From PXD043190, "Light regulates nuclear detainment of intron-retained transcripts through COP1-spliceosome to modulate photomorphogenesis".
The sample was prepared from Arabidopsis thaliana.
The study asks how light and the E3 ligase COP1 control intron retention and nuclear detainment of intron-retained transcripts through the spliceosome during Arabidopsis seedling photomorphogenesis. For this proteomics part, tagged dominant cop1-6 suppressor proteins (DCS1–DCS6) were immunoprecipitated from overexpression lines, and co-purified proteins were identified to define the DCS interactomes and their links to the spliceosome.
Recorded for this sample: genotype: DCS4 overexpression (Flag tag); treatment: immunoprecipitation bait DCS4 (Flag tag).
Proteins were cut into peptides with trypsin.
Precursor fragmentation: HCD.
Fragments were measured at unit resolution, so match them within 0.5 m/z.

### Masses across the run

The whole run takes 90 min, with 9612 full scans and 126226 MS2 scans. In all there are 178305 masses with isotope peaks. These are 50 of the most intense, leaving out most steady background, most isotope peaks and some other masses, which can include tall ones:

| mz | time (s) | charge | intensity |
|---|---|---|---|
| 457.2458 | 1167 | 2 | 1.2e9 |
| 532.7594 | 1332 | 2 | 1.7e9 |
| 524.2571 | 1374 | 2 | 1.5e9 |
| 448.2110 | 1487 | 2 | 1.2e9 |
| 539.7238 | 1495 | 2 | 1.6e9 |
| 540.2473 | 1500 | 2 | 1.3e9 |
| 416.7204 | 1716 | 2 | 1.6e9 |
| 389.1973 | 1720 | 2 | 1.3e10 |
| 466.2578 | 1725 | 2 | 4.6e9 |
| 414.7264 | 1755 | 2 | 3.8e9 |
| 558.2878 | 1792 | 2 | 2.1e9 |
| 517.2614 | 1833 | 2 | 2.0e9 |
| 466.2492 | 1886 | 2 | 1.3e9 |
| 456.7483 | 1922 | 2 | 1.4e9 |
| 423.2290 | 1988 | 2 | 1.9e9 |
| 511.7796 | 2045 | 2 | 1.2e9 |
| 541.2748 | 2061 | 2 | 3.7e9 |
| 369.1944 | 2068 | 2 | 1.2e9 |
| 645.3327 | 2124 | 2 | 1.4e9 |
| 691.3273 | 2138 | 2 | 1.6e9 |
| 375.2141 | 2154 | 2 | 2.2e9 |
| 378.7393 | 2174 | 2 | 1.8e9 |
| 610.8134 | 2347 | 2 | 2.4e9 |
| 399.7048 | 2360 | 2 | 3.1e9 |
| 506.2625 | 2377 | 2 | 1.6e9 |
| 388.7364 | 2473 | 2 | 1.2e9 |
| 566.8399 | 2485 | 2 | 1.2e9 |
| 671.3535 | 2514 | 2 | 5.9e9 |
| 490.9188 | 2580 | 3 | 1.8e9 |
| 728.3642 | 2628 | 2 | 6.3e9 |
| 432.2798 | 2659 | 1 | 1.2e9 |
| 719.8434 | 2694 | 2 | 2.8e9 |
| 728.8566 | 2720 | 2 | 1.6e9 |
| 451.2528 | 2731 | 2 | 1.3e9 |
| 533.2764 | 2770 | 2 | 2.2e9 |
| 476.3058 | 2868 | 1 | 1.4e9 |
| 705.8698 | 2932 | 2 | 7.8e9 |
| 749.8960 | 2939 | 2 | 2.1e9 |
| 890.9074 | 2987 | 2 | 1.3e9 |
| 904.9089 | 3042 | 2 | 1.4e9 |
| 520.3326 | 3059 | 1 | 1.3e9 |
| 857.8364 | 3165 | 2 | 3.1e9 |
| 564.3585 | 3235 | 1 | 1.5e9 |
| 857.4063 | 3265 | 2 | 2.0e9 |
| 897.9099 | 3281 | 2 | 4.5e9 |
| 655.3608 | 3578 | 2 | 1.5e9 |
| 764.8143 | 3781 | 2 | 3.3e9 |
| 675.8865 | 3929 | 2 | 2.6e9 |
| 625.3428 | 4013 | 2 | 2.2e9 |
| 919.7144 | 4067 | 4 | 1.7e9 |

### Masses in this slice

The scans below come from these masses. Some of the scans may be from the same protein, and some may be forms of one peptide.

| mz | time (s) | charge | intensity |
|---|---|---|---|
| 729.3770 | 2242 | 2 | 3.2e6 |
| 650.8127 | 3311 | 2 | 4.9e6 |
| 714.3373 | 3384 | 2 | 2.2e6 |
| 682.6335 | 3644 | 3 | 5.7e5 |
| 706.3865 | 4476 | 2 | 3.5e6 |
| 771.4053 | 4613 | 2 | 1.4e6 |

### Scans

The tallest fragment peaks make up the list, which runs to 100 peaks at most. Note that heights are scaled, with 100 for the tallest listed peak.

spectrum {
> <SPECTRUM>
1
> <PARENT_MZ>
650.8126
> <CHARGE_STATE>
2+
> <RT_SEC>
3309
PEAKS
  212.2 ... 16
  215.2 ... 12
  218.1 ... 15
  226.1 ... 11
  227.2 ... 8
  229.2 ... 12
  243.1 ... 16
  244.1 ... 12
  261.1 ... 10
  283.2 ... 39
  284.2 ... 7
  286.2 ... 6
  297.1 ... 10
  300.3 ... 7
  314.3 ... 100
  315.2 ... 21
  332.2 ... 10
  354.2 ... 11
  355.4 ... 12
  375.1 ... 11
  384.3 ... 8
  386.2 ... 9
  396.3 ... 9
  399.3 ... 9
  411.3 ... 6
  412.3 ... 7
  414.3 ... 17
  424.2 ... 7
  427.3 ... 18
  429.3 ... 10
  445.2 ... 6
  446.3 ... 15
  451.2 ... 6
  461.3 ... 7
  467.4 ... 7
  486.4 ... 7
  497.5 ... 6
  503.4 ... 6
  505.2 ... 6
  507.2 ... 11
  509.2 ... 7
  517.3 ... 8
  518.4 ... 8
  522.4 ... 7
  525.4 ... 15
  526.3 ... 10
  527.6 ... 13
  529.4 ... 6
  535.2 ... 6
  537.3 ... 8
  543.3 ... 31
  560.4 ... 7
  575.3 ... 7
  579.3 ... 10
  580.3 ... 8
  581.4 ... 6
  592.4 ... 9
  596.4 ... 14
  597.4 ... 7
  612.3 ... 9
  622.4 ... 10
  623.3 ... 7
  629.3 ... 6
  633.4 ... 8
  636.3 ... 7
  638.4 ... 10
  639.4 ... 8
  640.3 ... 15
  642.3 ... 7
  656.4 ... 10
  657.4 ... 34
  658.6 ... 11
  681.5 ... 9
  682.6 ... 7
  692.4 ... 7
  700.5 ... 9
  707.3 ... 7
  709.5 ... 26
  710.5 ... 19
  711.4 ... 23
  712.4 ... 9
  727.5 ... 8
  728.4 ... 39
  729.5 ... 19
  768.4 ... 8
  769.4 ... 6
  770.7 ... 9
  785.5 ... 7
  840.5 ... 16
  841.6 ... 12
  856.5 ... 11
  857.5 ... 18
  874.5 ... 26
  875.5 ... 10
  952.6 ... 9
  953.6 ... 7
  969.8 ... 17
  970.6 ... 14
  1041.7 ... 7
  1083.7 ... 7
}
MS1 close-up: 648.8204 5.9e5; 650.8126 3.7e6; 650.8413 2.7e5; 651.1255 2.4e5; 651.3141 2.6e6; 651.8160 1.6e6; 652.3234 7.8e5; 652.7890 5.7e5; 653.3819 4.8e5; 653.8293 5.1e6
Rank 1: AIELPNAMENAGA [0.99]
Peaks accounted for: 218.1 is y3; 286.2 is a3; 314.3 is b3; 332.2 is y4; 427.3 is b4; 461.3 is y5; 575.3 is y6-NH3; 592.4 is y6; 638.4 is b6; 692.4 is b7-NH3; 709.5 is b7; 840.5 is b8; 856.5 is y9-H2O; 857.5 is y9-NH3; 874.5 is y9; 875.5 is y9 13C; 952.6 is b9-NH3; 1083.7 is b10

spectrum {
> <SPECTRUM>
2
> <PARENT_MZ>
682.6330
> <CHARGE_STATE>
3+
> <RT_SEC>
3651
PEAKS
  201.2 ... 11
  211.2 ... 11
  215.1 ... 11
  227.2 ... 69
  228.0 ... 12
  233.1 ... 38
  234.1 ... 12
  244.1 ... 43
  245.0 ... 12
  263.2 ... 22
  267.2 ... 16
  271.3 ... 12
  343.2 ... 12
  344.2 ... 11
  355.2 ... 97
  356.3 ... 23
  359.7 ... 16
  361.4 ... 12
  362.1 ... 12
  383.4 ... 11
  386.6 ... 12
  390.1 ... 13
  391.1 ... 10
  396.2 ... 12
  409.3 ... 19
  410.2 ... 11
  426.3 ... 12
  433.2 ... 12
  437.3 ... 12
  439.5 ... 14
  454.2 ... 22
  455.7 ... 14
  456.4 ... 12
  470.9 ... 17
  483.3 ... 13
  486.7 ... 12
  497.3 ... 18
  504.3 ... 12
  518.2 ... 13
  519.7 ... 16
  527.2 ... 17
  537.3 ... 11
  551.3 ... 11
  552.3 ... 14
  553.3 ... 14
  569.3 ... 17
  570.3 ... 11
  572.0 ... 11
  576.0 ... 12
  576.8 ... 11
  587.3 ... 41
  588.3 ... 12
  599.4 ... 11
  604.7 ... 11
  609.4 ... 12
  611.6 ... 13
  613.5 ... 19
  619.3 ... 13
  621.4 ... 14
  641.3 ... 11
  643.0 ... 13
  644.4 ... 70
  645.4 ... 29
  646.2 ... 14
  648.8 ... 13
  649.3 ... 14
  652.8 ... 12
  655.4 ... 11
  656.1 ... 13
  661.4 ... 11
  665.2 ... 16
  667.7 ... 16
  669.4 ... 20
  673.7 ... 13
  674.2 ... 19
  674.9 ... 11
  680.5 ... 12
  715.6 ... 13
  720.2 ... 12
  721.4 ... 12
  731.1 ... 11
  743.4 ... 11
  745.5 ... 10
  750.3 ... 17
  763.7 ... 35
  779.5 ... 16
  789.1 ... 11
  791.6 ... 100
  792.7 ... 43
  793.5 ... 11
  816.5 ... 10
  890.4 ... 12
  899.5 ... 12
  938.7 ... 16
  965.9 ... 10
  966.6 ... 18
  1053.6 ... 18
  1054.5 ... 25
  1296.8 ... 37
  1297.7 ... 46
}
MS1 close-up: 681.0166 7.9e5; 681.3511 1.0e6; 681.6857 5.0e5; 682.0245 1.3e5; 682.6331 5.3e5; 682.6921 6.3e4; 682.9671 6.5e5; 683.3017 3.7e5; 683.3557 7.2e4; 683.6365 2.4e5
Rank 1: GGRPEFFFDDGAYPEQVD [0.99]
Peaks accounted for: 233.1 is y2; 271.3 is b3; 361.4 is y3; 497.3 is b5; 527.2 is b9++; 569.3 is y5-H2O; 587.3 is y5; 588.3 is y5 13C; 613.5 is b11++; 644.4 is b6; 645.4 is b6 13C; 648.8 is b12++; 750.3 is y6; 791.6 is b7; 792.7 is b7 13C; 966.6 is y16++; 1053.6 is b9; 1296.8 is b12

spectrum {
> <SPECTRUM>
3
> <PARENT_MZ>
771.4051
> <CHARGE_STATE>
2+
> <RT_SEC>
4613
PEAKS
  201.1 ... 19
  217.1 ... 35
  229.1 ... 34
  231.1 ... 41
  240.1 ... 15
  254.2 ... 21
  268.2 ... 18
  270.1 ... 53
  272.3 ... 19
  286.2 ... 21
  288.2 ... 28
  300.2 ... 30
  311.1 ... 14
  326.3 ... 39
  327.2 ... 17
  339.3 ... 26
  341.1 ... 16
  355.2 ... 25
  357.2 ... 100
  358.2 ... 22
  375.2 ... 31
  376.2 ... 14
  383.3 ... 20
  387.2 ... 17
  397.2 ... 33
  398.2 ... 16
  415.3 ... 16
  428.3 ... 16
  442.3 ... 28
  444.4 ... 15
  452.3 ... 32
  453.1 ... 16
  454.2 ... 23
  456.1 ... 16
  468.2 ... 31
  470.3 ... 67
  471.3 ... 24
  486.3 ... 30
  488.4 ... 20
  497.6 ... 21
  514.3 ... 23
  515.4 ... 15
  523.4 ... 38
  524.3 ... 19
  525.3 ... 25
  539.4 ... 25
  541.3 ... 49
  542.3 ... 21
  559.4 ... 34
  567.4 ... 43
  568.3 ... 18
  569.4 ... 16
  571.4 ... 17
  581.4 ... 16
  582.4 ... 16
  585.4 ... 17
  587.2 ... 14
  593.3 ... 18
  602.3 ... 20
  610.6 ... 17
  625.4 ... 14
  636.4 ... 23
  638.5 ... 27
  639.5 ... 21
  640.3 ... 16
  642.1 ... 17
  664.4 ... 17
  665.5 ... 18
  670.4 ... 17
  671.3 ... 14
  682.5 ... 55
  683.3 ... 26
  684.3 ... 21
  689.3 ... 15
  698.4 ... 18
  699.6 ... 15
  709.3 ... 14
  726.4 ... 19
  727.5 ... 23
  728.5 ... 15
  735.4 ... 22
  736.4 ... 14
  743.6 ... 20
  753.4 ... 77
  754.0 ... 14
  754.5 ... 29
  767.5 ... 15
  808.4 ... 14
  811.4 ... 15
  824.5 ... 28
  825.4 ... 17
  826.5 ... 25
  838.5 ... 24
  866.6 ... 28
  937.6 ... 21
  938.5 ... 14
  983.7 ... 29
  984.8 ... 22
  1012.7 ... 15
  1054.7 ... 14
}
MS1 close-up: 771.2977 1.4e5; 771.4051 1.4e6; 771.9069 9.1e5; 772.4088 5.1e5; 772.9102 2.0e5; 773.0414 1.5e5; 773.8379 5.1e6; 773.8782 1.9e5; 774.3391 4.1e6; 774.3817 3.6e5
Rank 1: DTASIAPAVEGIDALV [0.99]
Peaks accounted for: 217.1 is b2; 231.1 is y2; 270.1 is b3-H2O; 288.2 is b3; 357.2 is b4-H2O; 358.2 is b4-H2O 13C; 375.2 is b4; 470.3 is b5-H2O; 471.3 is b5-H2O 13C; 488.4 is b5; 541.3 is b6-H2O; 542.3 is b6-H2O 13C; 559.4 is b6; 698.4 is y7-H2O; 727.5 is b8; 808.4 is b9-H2O; 826.5 is b9; 983.7 is y10; 984.8 is y10 13C; 1054.7 is y11

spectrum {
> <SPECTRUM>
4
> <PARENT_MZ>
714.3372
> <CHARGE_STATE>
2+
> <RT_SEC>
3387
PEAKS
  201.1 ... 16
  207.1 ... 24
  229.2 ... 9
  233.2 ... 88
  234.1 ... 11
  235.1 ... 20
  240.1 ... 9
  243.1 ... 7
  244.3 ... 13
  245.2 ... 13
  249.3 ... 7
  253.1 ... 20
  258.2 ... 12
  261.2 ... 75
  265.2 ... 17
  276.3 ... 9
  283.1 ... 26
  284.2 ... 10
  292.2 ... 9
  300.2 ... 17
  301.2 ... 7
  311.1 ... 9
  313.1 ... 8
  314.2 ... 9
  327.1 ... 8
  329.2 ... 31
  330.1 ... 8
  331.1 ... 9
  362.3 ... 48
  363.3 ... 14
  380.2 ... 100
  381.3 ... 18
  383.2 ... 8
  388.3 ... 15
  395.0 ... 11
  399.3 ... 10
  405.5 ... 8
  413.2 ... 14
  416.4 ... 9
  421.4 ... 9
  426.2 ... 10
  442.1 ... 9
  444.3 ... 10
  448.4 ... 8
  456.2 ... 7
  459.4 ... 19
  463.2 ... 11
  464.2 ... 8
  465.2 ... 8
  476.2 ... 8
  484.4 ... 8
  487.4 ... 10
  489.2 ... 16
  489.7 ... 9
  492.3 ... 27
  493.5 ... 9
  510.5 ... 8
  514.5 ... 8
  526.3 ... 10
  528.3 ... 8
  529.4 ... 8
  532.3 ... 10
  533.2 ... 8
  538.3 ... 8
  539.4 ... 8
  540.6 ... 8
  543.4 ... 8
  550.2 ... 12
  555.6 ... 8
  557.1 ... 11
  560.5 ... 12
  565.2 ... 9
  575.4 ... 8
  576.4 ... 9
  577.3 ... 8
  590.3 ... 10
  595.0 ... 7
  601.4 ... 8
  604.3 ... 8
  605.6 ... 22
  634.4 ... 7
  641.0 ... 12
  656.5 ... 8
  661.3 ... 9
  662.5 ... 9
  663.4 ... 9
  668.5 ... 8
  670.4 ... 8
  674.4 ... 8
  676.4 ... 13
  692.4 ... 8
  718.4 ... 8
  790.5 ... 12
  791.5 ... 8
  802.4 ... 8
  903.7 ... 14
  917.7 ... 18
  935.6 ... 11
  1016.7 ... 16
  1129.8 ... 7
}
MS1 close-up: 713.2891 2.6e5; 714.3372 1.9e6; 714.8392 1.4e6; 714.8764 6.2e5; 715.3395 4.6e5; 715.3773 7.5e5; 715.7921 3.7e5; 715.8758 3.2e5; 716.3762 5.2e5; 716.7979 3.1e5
Rank 1: AEQYLADSGIPYT [0.99]
Peaks accounted for: 201.1 is b2; 265.2 is y2-H2O; 283.1 is y2; 311.1 is b3-H2O; 329.2 is b3; 362.3 is y3-H2O; 363.3 is y3-H2O 13C; 380.2 is y3; 381.3 is y3 13C; 492.3 is b4; 532.3 is y5-H2O; 550.2 is y5; 676.4 is b6

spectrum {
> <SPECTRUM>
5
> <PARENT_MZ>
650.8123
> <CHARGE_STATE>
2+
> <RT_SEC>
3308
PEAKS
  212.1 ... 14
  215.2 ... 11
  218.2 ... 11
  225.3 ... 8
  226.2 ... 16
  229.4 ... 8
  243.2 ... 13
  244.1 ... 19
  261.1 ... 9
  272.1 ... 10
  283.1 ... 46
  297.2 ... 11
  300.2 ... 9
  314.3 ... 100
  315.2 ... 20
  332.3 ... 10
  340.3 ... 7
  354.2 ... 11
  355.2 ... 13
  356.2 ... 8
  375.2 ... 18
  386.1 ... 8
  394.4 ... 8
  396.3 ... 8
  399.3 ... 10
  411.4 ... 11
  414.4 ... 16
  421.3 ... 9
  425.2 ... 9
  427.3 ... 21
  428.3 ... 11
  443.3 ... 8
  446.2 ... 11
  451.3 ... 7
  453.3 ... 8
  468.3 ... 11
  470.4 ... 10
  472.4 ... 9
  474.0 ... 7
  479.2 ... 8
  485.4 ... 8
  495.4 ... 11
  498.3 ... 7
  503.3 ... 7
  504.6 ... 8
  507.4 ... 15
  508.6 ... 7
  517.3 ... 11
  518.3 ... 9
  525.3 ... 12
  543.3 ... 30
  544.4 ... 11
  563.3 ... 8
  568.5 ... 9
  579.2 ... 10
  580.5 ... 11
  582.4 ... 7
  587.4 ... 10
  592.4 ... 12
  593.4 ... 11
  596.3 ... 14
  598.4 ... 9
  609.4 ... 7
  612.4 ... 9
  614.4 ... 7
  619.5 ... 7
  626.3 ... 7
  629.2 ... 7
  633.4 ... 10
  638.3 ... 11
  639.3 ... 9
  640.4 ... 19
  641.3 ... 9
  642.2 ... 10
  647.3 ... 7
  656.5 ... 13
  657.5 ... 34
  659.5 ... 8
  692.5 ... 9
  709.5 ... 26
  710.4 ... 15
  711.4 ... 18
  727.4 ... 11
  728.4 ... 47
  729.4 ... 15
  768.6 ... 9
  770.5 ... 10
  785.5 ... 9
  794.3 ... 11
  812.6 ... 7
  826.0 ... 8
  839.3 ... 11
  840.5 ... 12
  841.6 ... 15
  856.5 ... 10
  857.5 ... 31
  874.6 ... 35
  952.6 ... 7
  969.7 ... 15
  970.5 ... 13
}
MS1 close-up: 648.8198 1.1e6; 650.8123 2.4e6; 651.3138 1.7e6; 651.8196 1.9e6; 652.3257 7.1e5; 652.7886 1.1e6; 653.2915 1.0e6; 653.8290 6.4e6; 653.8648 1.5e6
Same precursor as scan 1 and at about the same time. Shared peaks include that scan's b3, b4, b7, b8, y3, y4, y6 and y9.
Rank 1: AIELPNAMENAGA [0.98]
Peaks accounted for: 218.2 is y3; 314.3 is b3; 332.3 is y4; 427.3 is b4; 443.3 is y5-H2O; 592.4 is y6; 642.2 is precursor-H2O++; 692.5 is b7-NH3; 709.5 is b7; 710.4 is b7 13C; 812.6 is a8; 840.5 is b8; 856.5 is y9-H2O; 857.5 is y9-NH3; 874.6 is y9; 952.6 is b9-NH3

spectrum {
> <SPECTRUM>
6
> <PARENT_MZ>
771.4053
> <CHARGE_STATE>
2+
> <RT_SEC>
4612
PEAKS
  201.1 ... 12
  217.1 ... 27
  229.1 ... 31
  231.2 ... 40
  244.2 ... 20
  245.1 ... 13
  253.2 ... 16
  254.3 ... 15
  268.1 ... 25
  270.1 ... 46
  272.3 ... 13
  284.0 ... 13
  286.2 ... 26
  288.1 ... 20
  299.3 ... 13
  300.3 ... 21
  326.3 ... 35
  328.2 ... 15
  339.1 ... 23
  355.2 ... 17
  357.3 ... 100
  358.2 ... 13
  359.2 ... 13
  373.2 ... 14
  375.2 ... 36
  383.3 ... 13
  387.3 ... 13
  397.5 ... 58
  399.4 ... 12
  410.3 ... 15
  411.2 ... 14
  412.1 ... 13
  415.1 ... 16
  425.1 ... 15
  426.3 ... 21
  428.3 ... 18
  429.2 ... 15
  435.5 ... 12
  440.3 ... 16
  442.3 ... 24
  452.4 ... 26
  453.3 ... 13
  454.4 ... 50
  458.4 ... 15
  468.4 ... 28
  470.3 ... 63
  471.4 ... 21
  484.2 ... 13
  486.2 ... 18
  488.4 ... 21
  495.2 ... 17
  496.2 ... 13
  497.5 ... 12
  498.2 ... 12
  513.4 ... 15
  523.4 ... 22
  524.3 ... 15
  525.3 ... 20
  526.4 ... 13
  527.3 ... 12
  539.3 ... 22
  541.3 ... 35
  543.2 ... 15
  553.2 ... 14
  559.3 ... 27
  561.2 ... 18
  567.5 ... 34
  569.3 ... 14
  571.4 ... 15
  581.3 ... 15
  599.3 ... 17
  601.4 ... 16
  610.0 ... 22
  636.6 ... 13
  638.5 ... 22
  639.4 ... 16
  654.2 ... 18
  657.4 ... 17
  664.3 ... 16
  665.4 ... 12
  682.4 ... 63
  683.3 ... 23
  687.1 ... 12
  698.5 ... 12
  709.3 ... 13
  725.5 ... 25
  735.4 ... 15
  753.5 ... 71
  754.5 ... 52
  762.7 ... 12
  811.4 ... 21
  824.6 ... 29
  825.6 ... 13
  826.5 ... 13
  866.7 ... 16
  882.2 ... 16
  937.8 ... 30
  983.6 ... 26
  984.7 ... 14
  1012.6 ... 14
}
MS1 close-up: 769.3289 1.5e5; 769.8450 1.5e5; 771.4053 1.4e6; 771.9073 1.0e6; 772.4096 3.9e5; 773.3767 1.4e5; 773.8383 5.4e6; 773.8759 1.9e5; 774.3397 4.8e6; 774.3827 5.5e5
The same precursor as scan 3 and at about the same time. Recurring here: that scan's b2, b3, b4, b6, y2 and y10.
Rank 1: DTASIAPAVEGIDALV [0.99]
Peaks accounted for: 217.1 is b2; 231.2 is y2; 270.1 is b3-H2O; 288.1 is b3; 357.3 is b4-H2O; 358.2 is b4-H2O 13C; 375.2 is b4; 470.3 is b5-H2O; 471.4 is b5-H2O 13C; 541.3 is b6-H2O; 559.3 is b6; 698.5 is y7-H2O; 762.7 is precursor-H2O++; 983.6 is y10; 984.7 is y10 13C; 1012.6 is b11

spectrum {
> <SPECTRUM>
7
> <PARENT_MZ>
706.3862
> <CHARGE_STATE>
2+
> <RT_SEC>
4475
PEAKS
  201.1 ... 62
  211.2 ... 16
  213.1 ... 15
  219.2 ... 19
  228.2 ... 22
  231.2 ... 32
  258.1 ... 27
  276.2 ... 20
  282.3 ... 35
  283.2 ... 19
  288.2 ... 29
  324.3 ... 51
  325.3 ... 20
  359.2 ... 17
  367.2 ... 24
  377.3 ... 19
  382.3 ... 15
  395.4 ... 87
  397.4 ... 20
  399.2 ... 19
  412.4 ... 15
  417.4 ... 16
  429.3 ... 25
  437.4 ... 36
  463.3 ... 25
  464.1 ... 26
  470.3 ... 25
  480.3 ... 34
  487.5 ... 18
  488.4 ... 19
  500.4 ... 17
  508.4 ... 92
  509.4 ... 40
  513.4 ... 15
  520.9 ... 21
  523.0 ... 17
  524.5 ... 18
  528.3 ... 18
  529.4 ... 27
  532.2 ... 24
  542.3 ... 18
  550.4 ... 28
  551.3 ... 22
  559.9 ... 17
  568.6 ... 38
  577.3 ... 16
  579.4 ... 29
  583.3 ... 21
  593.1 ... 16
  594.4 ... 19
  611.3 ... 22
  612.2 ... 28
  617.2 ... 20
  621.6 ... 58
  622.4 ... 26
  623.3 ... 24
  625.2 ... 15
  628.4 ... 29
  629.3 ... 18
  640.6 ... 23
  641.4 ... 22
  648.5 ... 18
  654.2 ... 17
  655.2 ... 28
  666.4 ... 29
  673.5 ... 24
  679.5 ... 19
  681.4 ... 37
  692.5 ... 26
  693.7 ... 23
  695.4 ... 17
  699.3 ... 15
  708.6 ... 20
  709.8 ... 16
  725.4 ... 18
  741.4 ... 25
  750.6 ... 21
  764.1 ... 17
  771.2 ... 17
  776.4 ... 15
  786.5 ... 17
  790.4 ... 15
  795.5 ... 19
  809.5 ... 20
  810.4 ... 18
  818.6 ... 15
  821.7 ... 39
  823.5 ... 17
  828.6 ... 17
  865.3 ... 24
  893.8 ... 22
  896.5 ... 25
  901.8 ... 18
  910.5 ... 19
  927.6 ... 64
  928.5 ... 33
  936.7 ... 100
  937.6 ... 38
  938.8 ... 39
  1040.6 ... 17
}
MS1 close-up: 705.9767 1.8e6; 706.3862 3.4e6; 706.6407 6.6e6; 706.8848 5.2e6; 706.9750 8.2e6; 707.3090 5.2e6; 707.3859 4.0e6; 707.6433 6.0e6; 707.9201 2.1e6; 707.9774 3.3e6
Rank 1: APLLIIAEDVTGEA [0.98]
Peaks accounted for: 219.2 is y2; 276.2 is y3; 282.3 is b3; 377.3 is y4; 395.4 is b4; 508.4 is b5; 509.4 is b5 13C; 621.6 is b6; 622.4 is b6 13C; 692.5 is b7; 821.7 is b8; 936.7 is b9; 937.6 is b9 13C

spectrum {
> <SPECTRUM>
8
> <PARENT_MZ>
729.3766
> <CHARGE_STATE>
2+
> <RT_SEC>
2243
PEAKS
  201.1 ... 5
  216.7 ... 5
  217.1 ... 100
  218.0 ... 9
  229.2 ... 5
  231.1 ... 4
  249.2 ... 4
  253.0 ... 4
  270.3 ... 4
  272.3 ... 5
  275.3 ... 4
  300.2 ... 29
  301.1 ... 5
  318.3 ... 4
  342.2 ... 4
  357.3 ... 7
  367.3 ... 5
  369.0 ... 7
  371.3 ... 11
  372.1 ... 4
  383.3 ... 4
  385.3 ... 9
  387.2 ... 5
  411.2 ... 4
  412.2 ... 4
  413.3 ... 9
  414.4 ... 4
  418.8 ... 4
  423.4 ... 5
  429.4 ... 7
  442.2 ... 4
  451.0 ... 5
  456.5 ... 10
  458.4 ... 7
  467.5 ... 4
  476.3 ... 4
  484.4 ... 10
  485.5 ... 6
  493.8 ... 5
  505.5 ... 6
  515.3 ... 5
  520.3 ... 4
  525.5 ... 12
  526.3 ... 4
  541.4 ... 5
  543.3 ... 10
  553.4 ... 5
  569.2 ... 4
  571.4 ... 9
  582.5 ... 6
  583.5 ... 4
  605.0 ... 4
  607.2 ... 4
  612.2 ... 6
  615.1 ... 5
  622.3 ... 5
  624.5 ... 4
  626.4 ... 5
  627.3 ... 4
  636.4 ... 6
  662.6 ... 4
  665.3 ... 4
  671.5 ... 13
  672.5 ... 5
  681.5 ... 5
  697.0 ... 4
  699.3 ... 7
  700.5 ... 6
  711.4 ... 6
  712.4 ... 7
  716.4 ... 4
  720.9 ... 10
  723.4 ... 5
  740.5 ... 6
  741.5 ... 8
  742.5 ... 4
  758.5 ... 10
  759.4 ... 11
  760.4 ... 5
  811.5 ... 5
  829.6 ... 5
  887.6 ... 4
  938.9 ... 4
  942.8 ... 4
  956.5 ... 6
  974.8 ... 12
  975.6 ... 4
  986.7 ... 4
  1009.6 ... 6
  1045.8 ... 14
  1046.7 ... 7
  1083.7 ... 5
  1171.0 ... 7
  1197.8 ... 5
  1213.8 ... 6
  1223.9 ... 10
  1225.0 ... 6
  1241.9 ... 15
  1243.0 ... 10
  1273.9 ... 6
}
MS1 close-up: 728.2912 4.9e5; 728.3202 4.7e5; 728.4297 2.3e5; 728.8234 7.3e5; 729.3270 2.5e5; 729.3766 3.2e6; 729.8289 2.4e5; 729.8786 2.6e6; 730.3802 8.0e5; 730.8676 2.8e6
Rank 1: ALDLASKPEGTGTPT [0.99]
Peaks accounted for: 217.1 is y2; 272.3 is a3; 300.2 is b3; 318.3 is y3; 357.3 is y4-H2O; 385.3 is a4; 413.3 is b4; 456.5 is a5; 458.4 is y5-H2O; 476.3 is y5; 484.4 is b5; 543.3 is a6; 553.4 is b6-H2O; 571.4 is b6; 671.5 is a7; 681.5 is b7-H2O; 741.5 is y8-H2O; 742.5 is y8-H2O 13C; 759.4 is y8; 760.4 is y8 13C; 887.6 is y9; 956.5 is y10-H2O; 974.8 is y10; 975.6 is y10 13C; 1045.8 is y11; 1046.7 is y11 13C; 1083.7 is b11; 1241.9 is b13; 1243.0 is b13 13C

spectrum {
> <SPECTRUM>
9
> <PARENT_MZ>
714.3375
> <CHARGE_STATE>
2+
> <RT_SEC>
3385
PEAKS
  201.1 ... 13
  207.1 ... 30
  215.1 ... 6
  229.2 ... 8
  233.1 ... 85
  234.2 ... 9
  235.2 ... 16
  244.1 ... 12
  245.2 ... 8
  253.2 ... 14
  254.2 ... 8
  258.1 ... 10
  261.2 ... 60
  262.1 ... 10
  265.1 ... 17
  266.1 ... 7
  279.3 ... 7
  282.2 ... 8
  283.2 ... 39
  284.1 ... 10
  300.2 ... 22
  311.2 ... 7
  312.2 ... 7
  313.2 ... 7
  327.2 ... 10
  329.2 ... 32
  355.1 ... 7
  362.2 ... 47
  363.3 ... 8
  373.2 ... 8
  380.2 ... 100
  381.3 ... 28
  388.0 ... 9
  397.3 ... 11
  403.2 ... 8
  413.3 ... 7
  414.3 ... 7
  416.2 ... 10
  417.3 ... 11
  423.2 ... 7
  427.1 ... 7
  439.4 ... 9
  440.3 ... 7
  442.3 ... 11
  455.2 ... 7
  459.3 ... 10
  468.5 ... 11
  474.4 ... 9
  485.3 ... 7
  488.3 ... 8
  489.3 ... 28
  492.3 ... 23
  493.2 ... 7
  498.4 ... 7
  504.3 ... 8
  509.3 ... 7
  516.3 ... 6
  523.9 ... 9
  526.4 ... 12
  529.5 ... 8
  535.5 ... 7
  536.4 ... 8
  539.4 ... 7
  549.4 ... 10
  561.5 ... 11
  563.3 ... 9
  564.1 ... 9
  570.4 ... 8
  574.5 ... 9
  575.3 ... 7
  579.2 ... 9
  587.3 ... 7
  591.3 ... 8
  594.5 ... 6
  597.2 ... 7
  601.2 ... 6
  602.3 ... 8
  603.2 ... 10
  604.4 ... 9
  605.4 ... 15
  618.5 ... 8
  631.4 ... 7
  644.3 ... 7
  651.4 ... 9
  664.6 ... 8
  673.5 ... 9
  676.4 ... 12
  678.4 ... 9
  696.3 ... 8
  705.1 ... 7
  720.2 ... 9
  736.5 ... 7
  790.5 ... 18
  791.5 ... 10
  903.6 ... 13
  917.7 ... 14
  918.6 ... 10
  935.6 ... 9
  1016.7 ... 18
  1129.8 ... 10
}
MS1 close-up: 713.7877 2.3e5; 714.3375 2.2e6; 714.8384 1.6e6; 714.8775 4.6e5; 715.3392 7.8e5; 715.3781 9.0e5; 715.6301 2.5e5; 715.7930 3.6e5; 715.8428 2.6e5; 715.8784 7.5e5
The same precursor as scan 4 and at about the same time. The peaks in common include scan 4's b2, b3, b4, b6, y2 and y3.
Rank 1: AEQYLADSGIPYT [0.99]
Peaks accounted for: 201.1 is b2; 265.1 is y2-H2O; 283.2 is y2; 311.2 is b3-H2O; 312.2 is b3-NH3; 329.2 is b3; 362.2 is y3-H2O; 363.3 is y3-H2O 13C; 380.2 is y3; 381.3 is y3 13C; 492.3 is b4; 587.3 is b5-H2O; 605.4 is b5; 676.4 is b6

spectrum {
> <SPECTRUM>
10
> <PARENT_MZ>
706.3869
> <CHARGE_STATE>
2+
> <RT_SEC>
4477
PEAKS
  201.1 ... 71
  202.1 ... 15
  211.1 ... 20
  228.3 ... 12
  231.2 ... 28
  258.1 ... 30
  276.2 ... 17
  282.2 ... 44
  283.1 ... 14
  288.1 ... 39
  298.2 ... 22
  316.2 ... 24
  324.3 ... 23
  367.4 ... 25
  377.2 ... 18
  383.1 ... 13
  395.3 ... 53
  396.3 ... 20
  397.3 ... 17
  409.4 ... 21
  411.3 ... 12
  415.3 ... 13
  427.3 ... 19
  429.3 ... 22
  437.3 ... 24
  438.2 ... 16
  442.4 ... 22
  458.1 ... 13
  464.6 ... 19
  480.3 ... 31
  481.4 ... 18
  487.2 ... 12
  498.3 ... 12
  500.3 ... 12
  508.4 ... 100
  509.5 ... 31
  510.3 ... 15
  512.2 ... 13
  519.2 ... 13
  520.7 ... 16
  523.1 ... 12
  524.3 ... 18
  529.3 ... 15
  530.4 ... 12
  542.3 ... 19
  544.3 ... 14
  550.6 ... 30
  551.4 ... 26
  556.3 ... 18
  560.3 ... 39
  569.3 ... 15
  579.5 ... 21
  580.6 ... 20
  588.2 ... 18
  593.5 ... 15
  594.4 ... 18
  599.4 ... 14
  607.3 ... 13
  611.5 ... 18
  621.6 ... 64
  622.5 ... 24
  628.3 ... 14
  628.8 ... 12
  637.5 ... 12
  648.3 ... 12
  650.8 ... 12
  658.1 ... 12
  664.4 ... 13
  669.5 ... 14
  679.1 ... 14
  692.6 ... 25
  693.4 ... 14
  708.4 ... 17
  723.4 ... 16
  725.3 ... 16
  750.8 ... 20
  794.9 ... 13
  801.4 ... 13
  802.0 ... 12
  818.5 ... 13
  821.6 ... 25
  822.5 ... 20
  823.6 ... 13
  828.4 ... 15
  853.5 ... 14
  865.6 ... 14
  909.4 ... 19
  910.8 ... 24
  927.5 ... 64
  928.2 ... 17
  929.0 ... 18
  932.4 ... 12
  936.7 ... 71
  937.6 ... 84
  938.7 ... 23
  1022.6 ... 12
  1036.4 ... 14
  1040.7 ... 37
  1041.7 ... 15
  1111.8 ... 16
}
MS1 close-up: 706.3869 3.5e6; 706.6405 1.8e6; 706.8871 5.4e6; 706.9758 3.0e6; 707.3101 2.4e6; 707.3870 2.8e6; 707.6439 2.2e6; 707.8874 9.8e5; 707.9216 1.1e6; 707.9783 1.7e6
The same precursor as scan 7 and at about the same time. Shared peaks include that scan's b4, b5, b6, b7, b8, b9, y3 and y4.
Rank 1: APLLIIAEDVTGEA [0.95]
Peaks accounted for: 201.1 is y2-H2O; 276.2 is y3; 282.2 is b3; 377.2 is y4; 395.3 is b4; 396.3 is b4 13C; 508.4 is b5; 509.5 is b5 13C; 621.6 is b6; 622.5 is b6 13C; 692.6 is b7; 693.4 is b7 13C; 821.6 is b8; 936.7 is b9

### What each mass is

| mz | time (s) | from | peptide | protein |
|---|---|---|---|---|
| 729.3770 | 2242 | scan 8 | ALDLASKPEGTGTPT | At2g37660 |
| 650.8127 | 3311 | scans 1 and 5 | AIELPNAMENAGA | CPN60A1 |
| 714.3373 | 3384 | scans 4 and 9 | AEQYLADSGIPYT | At2g37660 |
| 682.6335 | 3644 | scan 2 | GGRPEFFFDDGAYPEQVD | At2g37660 |
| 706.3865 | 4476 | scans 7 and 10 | APLLIIAEDVTGEA | CPN60A1 |
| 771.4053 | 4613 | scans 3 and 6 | DTASIAPAVEGIDALV | At2g37660 |

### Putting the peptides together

- Scans 1, 5, 7 and 10: 2 peptides of Chaperonin 60 subunit alpha 1, chloroplastic (CPN60A1, P21238). These scans cover residues 103-115 and 289-302 of its 586 residues.
- Scans 2, 3, 4, 6, 8 and 9: 4 peptides of Uncharacterized protein At2g37660, chloroplastic (At2g37660, O80934). These scans cover residues 131-146, 164-181, 230-242 and 297-311 of its 325 residues.